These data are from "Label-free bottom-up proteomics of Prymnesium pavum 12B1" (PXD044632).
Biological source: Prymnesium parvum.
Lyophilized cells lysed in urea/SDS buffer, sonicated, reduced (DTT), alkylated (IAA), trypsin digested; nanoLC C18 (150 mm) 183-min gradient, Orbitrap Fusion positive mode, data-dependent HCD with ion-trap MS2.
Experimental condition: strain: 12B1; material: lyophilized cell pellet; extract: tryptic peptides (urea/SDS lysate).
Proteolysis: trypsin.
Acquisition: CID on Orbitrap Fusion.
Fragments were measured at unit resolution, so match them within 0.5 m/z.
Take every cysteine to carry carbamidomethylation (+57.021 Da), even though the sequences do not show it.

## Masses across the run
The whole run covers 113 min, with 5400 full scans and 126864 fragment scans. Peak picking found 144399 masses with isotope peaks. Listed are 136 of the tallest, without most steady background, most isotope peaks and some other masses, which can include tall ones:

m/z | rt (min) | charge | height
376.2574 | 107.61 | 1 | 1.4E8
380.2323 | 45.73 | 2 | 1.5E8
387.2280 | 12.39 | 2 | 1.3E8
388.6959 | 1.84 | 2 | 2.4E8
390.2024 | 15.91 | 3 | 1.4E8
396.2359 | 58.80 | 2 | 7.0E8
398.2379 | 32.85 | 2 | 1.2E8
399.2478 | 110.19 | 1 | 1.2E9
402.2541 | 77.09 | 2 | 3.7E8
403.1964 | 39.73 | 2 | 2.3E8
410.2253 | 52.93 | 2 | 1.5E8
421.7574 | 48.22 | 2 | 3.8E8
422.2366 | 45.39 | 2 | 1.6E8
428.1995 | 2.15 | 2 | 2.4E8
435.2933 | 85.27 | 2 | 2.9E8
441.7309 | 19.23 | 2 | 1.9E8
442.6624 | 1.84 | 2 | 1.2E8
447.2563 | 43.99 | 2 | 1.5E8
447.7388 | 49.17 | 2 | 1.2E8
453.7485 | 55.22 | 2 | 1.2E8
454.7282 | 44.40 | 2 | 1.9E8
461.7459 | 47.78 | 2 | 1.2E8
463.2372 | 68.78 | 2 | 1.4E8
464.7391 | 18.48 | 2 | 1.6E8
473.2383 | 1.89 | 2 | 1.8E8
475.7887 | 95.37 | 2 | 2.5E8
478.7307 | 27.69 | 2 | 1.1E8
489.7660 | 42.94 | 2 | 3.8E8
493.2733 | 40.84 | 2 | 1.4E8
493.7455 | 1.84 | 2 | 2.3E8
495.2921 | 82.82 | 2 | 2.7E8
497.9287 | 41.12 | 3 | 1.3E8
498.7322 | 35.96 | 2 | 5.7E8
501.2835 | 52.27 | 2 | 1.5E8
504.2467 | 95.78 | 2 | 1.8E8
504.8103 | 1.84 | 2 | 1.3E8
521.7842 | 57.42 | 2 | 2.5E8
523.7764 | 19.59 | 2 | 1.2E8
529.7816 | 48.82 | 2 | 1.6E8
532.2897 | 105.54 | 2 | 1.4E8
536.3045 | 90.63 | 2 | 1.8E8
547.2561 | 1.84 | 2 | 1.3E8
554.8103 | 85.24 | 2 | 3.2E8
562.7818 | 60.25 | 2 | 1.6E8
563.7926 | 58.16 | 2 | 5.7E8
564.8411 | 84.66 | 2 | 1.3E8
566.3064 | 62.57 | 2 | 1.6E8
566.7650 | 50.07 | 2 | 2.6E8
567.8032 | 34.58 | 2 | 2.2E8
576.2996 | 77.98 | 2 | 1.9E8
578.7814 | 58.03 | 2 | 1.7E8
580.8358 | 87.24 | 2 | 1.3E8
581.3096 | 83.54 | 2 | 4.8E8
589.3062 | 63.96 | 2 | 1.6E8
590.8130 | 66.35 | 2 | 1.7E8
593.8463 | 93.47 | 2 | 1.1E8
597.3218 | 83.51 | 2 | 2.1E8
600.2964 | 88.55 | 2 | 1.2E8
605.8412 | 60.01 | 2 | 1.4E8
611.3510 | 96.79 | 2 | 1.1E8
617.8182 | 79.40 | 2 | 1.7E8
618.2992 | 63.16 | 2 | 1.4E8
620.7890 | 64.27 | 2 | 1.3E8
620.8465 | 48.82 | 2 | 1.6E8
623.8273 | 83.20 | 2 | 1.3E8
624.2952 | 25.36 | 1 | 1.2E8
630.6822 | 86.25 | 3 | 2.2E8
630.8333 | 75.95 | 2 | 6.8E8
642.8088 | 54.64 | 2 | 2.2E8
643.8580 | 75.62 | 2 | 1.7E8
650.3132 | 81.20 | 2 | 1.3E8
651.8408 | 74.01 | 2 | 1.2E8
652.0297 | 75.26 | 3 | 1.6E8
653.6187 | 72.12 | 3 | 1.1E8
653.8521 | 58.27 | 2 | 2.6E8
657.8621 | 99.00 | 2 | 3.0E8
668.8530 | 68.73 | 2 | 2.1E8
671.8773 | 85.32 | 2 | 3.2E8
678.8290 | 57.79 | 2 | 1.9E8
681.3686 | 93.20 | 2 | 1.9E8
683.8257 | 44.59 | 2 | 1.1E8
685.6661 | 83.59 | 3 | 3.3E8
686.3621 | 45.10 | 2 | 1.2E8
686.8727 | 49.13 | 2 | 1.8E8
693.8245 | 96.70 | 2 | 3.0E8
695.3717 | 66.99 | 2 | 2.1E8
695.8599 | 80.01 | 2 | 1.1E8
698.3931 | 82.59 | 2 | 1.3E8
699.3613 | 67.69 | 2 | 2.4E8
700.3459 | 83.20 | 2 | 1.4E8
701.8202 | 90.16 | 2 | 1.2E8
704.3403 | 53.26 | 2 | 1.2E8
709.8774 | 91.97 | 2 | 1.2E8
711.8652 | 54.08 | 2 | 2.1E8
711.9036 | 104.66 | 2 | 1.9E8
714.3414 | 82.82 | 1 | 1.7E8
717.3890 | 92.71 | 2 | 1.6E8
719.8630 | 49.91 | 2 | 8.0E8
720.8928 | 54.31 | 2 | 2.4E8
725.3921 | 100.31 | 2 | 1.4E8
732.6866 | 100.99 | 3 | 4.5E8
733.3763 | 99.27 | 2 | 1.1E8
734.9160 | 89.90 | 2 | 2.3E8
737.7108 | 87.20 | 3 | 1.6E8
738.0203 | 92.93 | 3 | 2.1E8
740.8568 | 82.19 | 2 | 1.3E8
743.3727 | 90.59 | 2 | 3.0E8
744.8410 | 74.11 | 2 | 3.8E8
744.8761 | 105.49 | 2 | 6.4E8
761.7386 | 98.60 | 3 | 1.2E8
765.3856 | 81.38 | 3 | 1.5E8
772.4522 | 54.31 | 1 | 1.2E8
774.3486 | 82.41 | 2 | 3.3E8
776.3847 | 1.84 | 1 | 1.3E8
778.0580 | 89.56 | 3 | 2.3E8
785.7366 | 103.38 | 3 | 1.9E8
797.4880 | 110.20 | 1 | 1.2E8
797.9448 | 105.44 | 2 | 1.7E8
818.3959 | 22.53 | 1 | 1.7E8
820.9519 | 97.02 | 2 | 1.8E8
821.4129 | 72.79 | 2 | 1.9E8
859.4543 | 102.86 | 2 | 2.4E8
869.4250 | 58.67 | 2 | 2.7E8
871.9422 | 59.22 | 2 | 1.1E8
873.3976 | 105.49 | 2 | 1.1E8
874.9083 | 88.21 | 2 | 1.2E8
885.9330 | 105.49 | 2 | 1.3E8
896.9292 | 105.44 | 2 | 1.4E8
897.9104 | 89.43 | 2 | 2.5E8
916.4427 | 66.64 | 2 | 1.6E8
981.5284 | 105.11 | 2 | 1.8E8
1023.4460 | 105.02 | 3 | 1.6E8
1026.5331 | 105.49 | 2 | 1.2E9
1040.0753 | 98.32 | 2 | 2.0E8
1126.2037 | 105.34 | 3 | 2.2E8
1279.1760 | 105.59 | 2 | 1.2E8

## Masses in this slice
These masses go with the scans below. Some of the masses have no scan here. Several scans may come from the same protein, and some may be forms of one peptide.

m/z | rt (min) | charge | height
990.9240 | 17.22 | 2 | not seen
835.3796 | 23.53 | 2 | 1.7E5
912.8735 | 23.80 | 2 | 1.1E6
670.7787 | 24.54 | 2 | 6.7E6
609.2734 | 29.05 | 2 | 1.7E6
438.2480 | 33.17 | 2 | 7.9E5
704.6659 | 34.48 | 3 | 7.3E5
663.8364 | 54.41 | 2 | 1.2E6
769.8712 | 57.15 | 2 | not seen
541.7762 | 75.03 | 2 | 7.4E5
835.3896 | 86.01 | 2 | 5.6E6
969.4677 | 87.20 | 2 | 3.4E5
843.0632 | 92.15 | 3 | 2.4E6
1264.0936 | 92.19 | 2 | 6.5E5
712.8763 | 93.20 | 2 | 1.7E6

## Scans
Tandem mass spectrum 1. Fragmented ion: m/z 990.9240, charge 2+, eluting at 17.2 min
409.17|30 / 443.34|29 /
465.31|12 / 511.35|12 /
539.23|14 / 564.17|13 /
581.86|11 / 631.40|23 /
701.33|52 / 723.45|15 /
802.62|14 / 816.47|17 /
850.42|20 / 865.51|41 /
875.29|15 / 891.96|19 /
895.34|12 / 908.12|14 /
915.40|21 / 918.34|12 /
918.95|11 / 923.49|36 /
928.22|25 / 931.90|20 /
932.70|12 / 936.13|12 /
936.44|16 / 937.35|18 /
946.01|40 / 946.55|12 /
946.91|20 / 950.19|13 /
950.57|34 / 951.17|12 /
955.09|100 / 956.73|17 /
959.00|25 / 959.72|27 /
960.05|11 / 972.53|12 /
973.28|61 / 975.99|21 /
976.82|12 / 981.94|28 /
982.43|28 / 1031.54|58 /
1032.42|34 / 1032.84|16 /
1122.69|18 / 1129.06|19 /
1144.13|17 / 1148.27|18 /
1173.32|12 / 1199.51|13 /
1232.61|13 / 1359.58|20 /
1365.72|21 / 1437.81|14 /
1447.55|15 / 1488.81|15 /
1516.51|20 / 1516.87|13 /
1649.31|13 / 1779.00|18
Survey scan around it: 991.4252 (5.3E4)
Peptide: RNEQSSNSQPCVECTGK (confidence 90%)
Source protein: AtTam37 zinc finger domain-containing protein (AB1Y20_019816, A0AB34JSX2)
Annotated peaks:
1031.54,b9
1032.42,b9 M+1
950.57,y8
981.94,precursor-H2O++
816.47,b7
1516.87,b13
511.35,b4-NH3
465.31,y4

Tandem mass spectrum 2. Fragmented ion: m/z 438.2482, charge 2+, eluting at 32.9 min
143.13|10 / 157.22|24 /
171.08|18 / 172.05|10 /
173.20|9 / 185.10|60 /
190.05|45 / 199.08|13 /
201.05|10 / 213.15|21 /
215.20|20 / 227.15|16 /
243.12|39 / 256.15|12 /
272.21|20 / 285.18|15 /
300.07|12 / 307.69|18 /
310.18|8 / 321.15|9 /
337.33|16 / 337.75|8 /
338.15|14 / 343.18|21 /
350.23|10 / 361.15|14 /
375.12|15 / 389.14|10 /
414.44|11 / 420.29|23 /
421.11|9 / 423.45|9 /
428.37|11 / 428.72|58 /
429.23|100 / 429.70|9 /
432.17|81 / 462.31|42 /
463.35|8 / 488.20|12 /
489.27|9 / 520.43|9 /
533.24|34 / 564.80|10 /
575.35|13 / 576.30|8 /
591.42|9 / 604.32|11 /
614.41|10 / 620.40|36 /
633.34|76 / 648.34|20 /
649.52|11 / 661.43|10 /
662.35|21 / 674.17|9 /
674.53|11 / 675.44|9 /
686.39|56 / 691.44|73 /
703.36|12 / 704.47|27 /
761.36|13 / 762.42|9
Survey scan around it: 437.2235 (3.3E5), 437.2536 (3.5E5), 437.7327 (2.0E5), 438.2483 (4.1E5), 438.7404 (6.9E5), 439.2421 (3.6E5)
Peptide: ALASASLSR (confidence 99%)
Source protein: Nucleolar protein 6 (AB1Y20_005863, A0AB34J0N2)
Annotated peaks:
429.23,precursor-H2O++
691.44,y7
185.10,b2
462.31,y4
620.40,y6
533.24,y5
157.22,a2 or y1-H2O
343.18,b4
375.12,y3
256.15,b3
614.41,b7
463.35,y4 M+1

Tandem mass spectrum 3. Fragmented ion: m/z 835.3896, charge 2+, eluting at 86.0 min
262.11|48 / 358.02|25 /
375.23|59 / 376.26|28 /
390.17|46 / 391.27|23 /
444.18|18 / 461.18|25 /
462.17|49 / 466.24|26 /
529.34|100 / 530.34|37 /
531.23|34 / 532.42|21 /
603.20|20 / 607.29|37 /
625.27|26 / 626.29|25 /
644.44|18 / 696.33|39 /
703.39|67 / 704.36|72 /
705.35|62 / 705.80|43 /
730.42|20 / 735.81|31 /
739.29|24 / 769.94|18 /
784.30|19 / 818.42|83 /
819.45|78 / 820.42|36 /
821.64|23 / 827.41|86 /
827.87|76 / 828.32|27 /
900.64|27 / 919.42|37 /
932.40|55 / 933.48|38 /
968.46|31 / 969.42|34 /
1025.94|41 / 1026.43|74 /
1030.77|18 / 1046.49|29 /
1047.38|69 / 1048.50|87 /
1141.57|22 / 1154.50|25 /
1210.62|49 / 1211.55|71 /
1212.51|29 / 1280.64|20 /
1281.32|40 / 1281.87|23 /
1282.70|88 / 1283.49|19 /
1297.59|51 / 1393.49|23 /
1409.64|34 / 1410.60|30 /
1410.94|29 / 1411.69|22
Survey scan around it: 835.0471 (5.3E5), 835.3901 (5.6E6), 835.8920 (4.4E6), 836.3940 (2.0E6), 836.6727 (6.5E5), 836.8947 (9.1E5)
Peptide: NFQAYDLDGDGVISR (confidence 99%)
Source protein: EF-hand domain-containing protein (AB1Y20_002541, A0AB34JC44)
Annotated peaks:
818.42,y8
703.39,y7
375.23,y3
262.11,y2 or b2
390.17,b3
607.29,b5-NH3
1046.49,y10
466.24,y9++
461.18,b4
739.29,b6
1280.64,y12
444.18,b4-NH3

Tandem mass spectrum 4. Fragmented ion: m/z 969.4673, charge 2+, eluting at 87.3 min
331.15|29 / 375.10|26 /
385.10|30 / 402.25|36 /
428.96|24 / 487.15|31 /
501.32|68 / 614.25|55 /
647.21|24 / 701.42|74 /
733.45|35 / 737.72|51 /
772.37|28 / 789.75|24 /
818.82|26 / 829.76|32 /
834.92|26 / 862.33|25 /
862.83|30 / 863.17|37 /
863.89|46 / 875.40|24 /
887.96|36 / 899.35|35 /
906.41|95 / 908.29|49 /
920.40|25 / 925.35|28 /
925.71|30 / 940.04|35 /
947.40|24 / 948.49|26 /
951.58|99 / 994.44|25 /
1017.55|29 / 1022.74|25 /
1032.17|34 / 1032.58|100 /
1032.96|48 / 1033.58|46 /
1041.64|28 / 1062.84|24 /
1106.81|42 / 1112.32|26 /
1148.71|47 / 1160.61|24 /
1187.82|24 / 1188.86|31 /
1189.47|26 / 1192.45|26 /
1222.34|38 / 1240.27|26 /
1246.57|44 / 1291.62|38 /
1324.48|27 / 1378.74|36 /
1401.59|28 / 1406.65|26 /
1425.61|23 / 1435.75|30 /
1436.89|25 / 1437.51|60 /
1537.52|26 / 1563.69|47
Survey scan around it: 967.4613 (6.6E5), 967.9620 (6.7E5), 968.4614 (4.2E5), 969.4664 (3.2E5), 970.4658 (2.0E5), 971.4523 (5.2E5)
Peptide: TICQGSGSDPYASLVAGVR (confidence 99%)
Source protein: AtTam37 zinc finger domain-containing protein (AB1Y20_019816, A0AB34JSX2)
Annotated peaks:
1032.58,y10
906.41,b9
701.42,y7
501.32,y5
1437.51,b14
614.25,y6
1563.69,y16
1291.62,y13
402.25,y4
1378.74,y14
1435.75,y15
862.83,y17++
385.10,y4-NH3
331.15,y3
772.37,y8
1324.48,b13
375.10,b3
1436.89,y15 M+1
647.21,b6

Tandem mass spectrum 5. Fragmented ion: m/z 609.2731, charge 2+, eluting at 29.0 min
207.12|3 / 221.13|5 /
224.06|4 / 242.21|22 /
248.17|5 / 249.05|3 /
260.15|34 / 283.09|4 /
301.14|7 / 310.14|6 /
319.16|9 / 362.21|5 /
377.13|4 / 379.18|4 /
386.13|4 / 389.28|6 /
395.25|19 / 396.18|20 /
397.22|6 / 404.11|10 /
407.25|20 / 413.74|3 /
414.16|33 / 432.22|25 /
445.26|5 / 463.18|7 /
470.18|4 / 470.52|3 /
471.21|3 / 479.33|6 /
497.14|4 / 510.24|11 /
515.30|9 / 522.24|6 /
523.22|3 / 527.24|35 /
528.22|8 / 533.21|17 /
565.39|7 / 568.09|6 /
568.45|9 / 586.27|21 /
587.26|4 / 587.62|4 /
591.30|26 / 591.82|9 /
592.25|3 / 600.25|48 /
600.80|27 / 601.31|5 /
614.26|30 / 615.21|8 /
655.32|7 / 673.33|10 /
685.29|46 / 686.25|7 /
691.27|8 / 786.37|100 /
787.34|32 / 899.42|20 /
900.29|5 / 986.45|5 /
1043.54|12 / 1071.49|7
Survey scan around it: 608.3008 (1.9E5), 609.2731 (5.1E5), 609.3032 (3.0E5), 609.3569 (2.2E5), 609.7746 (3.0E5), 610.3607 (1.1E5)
Peptide: SSGSITASGCYK (confidence 99%)
Source protein: EF-hand domain-containing protein (AB1Y20_002541, A0AB34JC44)
Annotated peaks:
786.37,y7
600.25,precursor-H2O++
685.29,y6
527.24,y4
414.16,b5-H2O
787.34,y7 M+1
614.26,y5
432.22,b5
586.27,b7-H2O
899.42,y8
533.21,b6
1043.54,y10
510.24,y4-NH3
673.33,b8-H2O
515.30,b6-H2O
319.16,b4
528.22,y4 M+1
615.21,y5 M+1
691.27,b8
686.25,y6 M+1
301.14,b4-H2O
1071.49,b11
310.14,y2
522.24,y10++
900.29,y8 M+1
986.45,y9
470.18,y3
587.26,b7-H2O M+1

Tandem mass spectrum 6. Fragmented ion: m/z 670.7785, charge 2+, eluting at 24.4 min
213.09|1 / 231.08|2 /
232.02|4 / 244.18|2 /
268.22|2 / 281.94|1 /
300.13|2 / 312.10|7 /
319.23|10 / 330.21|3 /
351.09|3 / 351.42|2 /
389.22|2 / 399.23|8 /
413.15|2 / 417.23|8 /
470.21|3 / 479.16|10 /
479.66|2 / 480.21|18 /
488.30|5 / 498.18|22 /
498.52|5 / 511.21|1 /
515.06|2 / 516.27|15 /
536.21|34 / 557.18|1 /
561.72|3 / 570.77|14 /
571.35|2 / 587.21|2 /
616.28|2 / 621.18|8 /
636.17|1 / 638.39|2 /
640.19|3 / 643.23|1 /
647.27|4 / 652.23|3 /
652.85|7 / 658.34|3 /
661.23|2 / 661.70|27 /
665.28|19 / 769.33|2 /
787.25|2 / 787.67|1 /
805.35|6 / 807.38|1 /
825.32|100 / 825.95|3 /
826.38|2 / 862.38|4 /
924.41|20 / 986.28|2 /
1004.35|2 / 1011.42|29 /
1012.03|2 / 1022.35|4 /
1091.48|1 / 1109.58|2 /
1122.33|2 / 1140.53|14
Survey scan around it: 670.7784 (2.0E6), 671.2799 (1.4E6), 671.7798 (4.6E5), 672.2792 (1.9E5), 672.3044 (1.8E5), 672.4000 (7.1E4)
Peptide: VTESVCEGCSGR (confidence 99%)
Source protein: AtTam37 zinc finger domain-containing protein (AB1Y20_019816, A0AB34JSX2)
Annotated peaks:
825.32,y7
536.21,y5
1011.42,y9
661.70,precursor-H2O++
498.18,b5-H2O
924.41,y8
665.28,y6
516.27,b5
570.77,y10++
1140.53,y10
319.23,y3
479.16,y4
621.18,y11++
399.23,b4-H2O
417.23,b4
312.10,b3-H2O
805.35,b7
488.30,a5
647.27,y6-H2O
1022.35,b9
862.38,b8
232.02,y2
561.72,y10-H2O++
658.34,b6-H2O
330.21,b3
787.25,b7-H2O
413.15,y7++
1109.58,b10

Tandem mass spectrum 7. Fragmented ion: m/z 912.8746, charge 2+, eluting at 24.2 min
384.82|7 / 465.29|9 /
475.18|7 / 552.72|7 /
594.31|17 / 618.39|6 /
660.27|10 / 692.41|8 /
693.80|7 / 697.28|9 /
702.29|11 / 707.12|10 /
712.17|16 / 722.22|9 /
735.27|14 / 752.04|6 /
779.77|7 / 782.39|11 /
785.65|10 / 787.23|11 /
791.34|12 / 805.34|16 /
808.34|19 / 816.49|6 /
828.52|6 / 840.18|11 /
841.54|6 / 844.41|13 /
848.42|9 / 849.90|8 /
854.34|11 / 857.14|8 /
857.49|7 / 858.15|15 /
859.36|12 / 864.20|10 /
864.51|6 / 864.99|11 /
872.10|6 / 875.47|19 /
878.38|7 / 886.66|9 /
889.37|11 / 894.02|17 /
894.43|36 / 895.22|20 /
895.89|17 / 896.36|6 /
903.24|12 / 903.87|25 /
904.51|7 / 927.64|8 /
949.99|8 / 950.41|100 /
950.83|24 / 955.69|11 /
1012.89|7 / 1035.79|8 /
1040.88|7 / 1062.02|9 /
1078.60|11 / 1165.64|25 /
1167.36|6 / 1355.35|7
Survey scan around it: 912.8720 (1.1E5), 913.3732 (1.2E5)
Relative to scan 1, this peptide measures about 156.10 Da lighter. The peaks in common include scan 1's y4 and y8. Shifted by that mass: that scan's b7 to 660.27 (b6 here), b9 to 875.47 (b8 here).
Peptide: NEQSSNSQPCVECTGK (confidence 90%)
Source protein: AtTam37 zinc finger domain-containing protein (AB1Y20_019816, A0AB34JSX2)
Annotated peaks:
950.41,y8
903.87,precursor-H2O++
1165.64,y10
875.47,b8
594.31,y5
1078.60,y9
660.27,b6
465.29,y4
857.49,b8-H2O

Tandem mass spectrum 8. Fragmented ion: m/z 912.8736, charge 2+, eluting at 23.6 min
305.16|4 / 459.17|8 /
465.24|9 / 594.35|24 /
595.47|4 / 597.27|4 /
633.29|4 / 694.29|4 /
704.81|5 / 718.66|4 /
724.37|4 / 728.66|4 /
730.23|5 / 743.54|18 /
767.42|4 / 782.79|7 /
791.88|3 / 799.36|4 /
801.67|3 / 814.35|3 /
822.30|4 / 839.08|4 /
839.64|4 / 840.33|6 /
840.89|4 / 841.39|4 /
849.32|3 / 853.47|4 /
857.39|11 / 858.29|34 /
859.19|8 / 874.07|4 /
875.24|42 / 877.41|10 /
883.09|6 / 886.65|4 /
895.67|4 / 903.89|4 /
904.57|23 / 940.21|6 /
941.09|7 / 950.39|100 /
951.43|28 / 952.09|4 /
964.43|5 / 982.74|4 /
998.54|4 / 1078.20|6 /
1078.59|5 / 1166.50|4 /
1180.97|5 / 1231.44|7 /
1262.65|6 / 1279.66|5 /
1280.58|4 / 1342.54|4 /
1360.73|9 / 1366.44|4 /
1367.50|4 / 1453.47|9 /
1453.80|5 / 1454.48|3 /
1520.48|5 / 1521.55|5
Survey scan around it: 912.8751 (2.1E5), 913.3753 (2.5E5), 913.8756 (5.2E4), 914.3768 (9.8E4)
The same precursor as scan 7. The peaks in common include scan 7's b8, y4, y5, y8 and y9.
Peptide: NEQSSNSQPCVECTGK (confidence 99%)
Source protein: AtTam37 zinc finger domain-containing protein (AB1Y20_019816, A0AB34JSX2)
Annotated peaks:
950.39,y8
875.24,b8
858.29,b8-NH3
951.43,y8 M+1
594.35,y5
857.39,b8-H2O
1360.73,b12
1453.47,y13
465.24,y4
859.19,b8-NH3 M+1
459.17,b4
1231.44,b11
1262.65,y11-NH3
1520.48,b13
1279.66,y11
1078.59,y9
730.23,b7-NH3
1521.55,b13 M+1
305.16,y3
853.47,y7
1342.54,b12-H2O
1367.50,y12 M+1
595.47,y5 M+1
1280.58,y11 M+1
1366.44,y12
903.89,precursor-H2O++

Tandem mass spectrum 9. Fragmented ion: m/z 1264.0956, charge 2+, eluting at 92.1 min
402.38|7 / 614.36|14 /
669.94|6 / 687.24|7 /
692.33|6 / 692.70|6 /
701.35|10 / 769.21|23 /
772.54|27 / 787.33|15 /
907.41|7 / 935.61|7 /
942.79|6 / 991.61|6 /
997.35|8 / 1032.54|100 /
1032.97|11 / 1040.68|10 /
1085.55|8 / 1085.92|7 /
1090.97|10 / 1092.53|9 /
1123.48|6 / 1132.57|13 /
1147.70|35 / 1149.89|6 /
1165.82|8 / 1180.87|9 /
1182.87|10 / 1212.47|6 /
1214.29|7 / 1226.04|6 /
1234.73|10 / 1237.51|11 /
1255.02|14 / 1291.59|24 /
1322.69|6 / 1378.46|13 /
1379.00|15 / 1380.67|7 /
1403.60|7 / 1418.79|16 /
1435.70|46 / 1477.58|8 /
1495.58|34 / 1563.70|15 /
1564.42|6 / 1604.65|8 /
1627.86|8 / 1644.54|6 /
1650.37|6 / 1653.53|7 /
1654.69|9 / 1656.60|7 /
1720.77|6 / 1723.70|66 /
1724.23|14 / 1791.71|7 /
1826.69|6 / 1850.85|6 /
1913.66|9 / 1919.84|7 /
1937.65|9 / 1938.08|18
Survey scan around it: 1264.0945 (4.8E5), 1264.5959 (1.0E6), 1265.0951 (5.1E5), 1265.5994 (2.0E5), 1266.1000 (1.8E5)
Compared with scan 4, this peptide measures about 589.26 Da heavier. Shared peaks include that scan's y6, y7, y8, y10, y13, y14, y15 and y16. Shifted by that mass: scan 4's b9 to 1495.58 (b14 here), b13 to 1913.66 (b18 here).
Peptide: QVTTCTICQGSGSDPYASLVAGVR (confidence 99%)
Source protein: AtTam37 zinc finger domain-containing protein (AB1Y20_019816, A0AB34JSX2)
Annotated peaks:
1032.54,y10
1723.70,y17
1435.70,y15
1147.70,y11
1495.58,b14
772.54,y8
1291.59,y13
1938.08,y19
1418.79,y15-NH3
787.33,b7-NH3
1563.70,y16
1255.02,precursor-H2O++
614.36,y6
1378.46,y14
1132.57,b10-NH3
1040.68,y20-H2O++
701.35,y7
1234.73,y12
1090.97,y21-H2O++
1092.53,b9
1913.66,b18
1477.58,b14-H2O
1919.84,y19-H2O
1380.67,b13
935.61,y9
1826.69,b17

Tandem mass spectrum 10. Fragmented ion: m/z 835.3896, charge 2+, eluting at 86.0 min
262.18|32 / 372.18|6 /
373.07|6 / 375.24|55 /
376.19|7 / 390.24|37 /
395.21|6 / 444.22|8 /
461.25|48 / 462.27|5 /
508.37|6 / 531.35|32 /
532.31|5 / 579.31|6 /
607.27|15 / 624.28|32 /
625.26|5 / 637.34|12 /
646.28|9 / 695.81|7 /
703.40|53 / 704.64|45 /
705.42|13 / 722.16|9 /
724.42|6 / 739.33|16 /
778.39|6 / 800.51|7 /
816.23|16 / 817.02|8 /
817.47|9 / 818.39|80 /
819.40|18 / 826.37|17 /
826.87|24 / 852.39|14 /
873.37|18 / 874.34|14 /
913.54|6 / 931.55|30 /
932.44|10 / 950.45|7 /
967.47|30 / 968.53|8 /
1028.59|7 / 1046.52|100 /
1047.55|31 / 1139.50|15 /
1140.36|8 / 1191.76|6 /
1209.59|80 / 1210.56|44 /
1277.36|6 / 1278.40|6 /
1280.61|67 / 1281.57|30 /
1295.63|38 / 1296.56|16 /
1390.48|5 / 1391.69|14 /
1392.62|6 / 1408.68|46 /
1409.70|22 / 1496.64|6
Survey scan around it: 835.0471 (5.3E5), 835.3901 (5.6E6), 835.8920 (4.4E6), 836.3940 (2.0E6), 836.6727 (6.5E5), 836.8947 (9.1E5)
The same precursor as scan 3 and at about the same time. The peaks in common include that scan's b3, b4, b6, y3, y7, y8, y10 and y12.
Peptide: NFQAYDLDGDGVISR (confidence 99%)
Source protein: EF-hand domain-containing protein (AB1Y20_002541, A0AB34JC44)
Annotated peaks:
1046.52,y10
1209.59,y11
818.39,y8
1280.61,y12
375.24,y3
703.40,y7
461.25,b4
1408.68,y13
1210.56,y11 M+1
1295.63,b12
390.24,b3
531.35,y5
262.18,y2 or b2
624.28,b5
1047.55,y10 M+1
931.55,y9
967.47,b8
1281.57,y12 M+1
1409.70,y13 M+1
819.40,y8 M+1
826.37,precursor-H2O++
1296.56,b12 M+1
739.33,b6
1139.50,b10
607.27,b5-NH3
852.39,b7
1391.69,b13-NH3 or y13-NH3
932.44,y9 M+1
646.28,y6
722.16,b6-NH3
1140.36,b10 M+1
444.22,b4-NH3
968.53,b8 M+1
1028.59,y10-H2O
695.81,y13-H2O++
800.51,y8-H2O
950.45,b8-NH3
376.19,y3 M+1
372.18,b3-H2O
913.54,y9-H2O
778.39,y14++
462.27,b4 M+1
625.26,b5 M+1
532.31,y5 M+1

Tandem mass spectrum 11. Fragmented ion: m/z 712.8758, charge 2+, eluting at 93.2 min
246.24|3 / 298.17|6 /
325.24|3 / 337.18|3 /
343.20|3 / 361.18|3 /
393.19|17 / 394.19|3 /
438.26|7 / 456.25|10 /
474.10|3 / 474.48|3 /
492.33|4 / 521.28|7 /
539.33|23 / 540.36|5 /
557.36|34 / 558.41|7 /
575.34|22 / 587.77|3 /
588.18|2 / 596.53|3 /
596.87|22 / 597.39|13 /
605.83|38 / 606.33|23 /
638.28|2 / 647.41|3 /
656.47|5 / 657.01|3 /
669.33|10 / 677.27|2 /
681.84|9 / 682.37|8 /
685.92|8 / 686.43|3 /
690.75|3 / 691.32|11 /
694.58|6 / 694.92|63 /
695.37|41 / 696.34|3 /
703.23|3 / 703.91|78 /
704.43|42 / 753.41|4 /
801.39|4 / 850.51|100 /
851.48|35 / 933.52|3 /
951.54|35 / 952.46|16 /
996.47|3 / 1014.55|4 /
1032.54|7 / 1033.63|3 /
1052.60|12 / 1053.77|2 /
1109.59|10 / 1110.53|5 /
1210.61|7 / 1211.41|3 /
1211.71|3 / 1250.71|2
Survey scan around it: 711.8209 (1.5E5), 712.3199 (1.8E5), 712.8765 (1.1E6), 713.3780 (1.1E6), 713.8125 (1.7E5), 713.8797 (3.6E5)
Peptide: LTTGTTPFNVFAR (confidence 99%)
Source protein: Uncharacterized protein (AB1Y20_021594, A0AB34JJ55)
Annotated peaks:
850.51,y7
703.91,precursor-H2O++
605.83,y11++
951.54,y8
851.48,y7 M+1
557.36,b6-H2O
606.33,y5
575.34,b6
596.87,y11-H2O++
393.19,y3
952.46,y8 M+1
1052.60,y9
456.25,b5-H2O
1109.59,y10
1210.61,y11
1032.54,b10
558.41,b6-H2O M+1
298.17,b3-H2O
656.47,y12++
1110.53,y10 M+1
492.33,y4
1014.55,b10-H2O
753.41,y6
801.39,b8-H2O
1211.41,y11 M+1
394.19,y3 M+1
246.24,y2
1033.63,b10 M+1
1053.77,y9 M+1
1250.71,b12

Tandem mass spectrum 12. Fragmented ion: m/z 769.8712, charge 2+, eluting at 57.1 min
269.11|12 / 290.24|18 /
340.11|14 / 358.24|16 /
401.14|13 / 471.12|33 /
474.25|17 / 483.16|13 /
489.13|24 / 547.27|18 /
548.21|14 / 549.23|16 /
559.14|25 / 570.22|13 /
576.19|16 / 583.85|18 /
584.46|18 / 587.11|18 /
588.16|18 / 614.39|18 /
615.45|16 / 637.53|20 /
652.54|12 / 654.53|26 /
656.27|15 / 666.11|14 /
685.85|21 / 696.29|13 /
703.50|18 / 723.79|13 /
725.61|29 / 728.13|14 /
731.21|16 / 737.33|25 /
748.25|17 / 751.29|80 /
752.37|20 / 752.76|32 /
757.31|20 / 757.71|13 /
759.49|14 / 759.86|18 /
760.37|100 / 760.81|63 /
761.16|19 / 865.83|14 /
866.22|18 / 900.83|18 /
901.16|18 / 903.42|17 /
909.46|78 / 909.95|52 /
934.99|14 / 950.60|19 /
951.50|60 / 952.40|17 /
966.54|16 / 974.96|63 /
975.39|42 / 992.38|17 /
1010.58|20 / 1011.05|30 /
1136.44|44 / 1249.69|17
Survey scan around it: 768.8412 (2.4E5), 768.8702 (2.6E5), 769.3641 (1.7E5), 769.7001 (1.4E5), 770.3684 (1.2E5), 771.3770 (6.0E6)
Peptide: no reliable match

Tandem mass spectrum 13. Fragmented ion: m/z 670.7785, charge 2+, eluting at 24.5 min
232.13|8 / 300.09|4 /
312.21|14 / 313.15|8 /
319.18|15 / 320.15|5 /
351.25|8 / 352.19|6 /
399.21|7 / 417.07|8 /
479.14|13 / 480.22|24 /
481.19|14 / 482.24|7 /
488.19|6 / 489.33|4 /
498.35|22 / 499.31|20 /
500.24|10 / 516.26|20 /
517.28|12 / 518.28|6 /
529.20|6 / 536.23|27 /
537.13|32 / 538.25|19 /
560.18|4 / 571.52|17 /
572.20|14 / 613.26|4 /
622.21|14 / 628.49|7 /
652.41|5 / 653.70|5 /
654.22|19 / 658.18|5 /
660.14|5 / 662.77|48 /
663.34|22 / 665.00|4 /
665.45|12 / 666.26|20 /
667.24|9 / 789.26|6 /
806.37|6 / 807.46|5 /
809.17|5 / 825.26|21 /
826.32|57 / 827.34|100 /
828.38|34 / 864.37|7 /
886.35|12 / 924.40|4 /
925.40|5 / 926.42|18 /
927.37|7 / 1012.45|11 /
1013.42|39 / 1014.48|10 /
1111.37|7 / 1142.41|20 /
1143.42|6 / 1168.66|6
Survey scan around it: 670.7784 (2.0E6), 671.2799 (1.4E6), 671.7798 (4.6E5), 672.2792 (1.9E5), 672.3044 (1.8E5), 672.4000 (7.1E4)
The same precursor as scan 6 and at about the same time. Shared peaks include scan 6's b4, b5, y2, y3, y4, y5, y7 and y8.
Peptide: VTESVCEGCSGR (confidence 99%)
Source protein: AtTam37 zinc finger domain-containing protein (AB1Y20_019816, A0AB34JSX2)
Annotated peaks:
536.23,y5
498.35,b5-H2O
825.26,y7
516.26,b5
319.18,y3
312.21,b3-H2O
479.14,y4
417.07,b4
232.13,y2
399.21,b4-H2O
488.19,a5
658.18,b6-H2O
924.40,y8

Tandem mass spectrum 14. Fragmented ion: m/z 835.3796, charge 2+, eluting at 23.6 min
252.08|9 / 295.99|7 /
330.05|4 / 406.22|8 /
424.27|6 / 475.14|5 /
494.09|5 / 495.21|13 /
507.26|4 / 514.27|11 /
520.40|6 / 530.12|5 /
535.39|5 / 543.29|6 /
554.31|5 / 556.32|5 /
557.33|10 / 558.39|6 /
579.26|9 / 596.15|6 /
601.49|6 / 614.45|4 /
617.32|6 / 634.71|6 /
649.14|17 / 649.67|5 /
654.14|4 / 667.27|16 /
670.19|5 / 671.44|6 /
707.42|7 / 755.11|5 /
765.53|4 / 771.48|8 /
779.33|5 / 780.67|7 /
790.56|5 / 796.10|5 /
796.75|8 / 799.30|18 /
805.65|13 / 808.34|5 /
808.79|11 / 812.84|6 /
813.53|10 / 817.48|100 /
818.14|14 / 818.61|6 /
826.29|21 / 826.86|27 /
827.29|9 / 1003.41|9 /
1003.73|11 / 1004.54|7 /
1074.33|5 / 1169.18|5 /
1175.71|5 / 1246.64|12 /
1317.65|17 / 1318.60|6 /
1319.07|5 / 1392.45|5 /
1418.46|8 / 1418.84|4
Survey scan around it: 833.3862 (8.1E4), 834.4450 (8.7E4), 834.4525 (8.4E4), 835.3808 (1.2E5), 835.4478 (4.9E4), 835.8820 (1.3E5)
Peptide: NHTAATAPQQAGEDMK (confidence 99%)
Source protein: EF-hand domain-containing protein (AB1Y20_002541, A0AB34JC44)
Annotated peaks:
826.29,precursor-H2O++
649.14,b7-H2O
1317.65,y13
667.27,b7
495.21,b5
1246.64,y12
1003.41,y9
579.26,y5 or b6-NH3
252.08,b2
1418.46,y14
406.22,b4-H2O
424.27,b4
1318.60,y13 M+1
596.15,b6
1392.45,b14

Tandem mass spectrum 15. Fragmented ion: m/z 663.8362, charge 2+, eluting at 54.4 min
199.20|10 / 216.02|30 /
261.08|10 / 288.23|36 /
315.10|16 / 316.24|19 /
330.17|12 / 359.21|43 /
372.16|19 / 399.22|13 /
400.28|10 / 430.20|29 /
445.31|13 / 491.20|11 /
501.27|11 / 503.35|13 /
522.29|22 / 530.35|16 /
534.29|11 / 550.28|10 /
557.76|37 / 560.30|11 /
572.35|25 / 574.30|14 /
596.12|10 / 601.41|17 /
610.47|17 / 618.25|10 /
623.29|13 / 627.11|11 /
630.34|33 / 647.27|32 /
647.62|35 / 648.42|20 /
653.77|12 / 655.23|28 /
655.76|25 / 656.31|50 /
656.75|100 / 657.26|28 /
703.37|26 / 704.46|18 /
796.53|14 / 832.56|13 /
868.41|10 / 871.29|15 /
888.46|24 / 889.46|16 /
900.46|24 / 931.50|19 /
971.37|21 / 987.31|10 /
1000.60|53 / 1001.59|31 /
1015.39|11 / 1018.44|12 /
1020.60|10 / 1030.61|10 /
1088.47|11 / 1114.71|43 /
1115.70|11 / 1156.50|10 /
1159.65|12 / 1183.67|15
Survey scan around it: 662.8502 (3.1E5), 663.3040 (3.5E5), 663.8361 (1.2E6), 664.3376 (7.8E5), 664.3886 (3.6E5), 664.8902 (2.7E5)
Peptide: not identified

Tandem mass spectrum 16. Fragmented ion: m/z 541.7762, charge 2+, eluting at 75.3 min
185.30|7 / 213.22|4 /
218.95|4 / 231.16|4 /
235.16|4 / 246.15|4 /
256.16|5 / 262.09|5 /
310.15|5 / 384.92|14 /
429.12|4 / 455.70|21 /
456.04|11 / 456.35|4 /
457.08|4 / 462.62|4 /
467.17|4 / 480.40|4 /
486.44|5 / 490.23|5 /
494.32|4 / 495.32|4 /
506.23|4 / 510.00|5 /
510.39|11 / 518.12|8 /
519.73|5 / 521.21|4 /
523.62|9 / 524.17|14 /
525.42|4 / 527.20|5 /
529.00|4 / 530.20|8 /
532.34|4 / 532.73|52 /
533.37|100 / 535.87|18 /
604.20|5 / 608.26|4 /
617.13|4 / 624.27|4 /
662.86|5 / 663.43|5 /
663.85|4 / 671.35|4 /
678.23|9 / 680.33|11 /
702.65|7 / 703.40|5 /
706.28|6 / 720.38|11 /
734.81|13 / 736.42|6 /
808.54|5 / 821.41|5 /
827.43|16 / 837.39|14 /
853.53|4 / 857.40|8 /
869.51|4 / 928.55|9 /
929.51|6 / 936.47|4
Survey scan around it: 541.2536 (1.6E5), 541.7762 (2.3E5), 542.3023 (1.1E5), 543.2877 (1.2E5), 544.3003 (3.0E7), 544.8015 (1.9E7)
Peptide: GPTFDALAYK (confidence 99%)
Source protein: Uncharacterized protein (AB1Y20_021594, A0AB34JJ55)
Annotated peaks:
532.73,precursor-H2O++
455.70,y8-H2O++
827.43,y7
680.33,y6
928.55,y8
518.12,b5
929.51,y8 M+1
256.16,b3
310.15,y2
663.43,y6-NH3
494.32,y4
936.47,b9

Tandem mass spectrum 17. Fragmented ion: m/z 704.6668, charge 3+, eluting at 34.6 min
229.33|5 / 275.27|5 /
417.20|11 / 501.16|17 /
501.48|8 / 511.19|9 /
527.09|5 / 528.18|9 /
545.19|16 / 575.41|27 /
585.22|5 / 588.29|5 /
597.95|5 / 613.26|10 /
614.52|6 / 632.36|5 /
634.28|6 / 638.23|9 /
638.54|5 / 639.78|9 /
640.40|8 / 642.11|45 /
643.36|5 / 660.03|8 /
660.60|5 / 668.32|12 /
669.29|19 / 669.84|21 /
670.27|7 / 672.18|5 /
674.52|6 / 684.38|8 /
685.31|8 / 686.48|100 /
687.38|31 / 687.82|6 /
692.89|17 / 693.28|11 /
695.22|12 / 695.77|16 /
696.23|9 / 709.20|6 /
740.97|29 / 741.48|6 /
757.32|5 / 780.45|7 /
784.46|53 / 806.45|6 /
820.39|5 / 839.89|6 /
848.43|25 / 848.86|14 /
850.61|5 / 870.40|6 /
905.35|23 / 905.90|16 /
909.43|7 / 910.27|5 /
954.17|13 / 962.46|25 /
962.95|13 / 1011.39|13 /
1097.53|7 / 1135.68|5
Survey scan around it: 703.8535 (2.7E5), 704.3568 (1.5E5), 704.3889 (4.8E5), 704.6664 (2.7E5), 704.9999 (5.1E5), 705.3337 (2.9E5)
Peptide: TSNNQSAALSTEGAAAHPEAGK (confidence 99%)
Source protein: Uncharacterized protein (AB1Y20_015009, A0AB34K048)
Annotated peaks:
784.46,y17++
642.11,y20+++
740.97,y16++
848.43,y18++
962.46,y20++
905.35,y19++
669.84,y14++
501.16,y5
545.19,b5
417.20,b4
693.28,b15-H2O++
613.26,y13++
528.18,b5-NH3
638.23,y6
685.31,b7-H2O
780.45,y8
709.20,y7
870.40,b9-NH3
806.45,b17++
632.36,b6
757.32,b8-NH3
527.09,b5-H2O

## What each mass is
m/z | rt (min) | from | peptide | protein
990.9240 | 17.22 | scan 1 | RNEQSSNSQPCVECTGK | AtTam37 zinc finger domain-containing protein (A0AB34JSX2)
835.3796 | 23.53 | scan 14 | NHTAATAPQQAGEDMK | EF-hand domain-containing protein (A0AB34JC44)
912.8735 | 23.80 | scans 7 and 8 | NEQSSNSQPCVECTGK | AtTam37 zinc finger domain-containing protein (A0AB34JSX2)
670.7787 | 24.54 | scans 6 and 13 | VTESVCEGCSGR | AtTam37 zinc finger domain-containing protein (A0AB34JSX2)
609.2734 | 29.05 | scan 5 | SSGSITASGCYK | EF-hand domain-containing protein (A0AB34JC44)
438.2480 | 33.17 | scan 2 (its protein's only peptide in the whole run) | ALASASLSR | Nucleolar protein 6 (A0AB34J0N2) (rests on one peptide)
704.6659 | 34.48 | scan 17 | TSNNQSAALSTEGAAAHPEAGK | Uncharacterized protein (A0AB34K048)
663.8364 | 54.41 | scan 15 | unknown | -
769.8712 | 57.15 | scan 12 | unknown | -
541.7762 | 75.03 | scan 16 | GPTFDALAYK | Uncharacterized protein (A0AB34JJ55)
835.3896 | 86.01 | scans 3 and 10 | NFQAYDLDGDGVISR | EF-hand domain-containing protein (A0AB34JC44)
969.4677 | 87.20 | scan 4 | TICQGSGSDPYASLVAGVR | AtTam37 zinc finger domain-containing protein (A0AB34JSX2)
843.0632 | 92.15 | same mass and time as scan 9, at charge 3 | QVTTCTICQGSGSDPYASLVAGVR | AtTam37 zinc finger domain-containing protein (A0AB34JSX2)
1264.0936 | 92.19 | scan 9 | QVTTCTICQGSGSDPYASLVAGVR | AtTam37 zinc finger domain-containing protein (A0AB34JSX2)
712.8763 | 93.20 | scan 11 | LTTGTTPFNVFAR | Uncharacterized protein (A0AB34JJ55)

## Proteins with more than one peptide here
- Scans 1, 4, 6, 7, 8, 9 and 13: 5 peptides of AtTam37 zinc finger domain-containing protein (AB1Y20_019816, A0AB34JSX2). These scans cover residues 77-117 and 155-166 of its 194 residues.
- Scans 3, 5, 10 and 14: 3 peptides of EF-hand domain-containing protein (AB1Y20_002541, A0AB34JC44). These scans cover residues 4-15, 32-46 and 97-112 of its 161 residues.
- Scans 11 and 16: 2 peptides of Uncharacterized protein (AB1Y20_021594, A0AB34JJ55). These scans cover residues 87-99 and 234-243 of its 268 residues.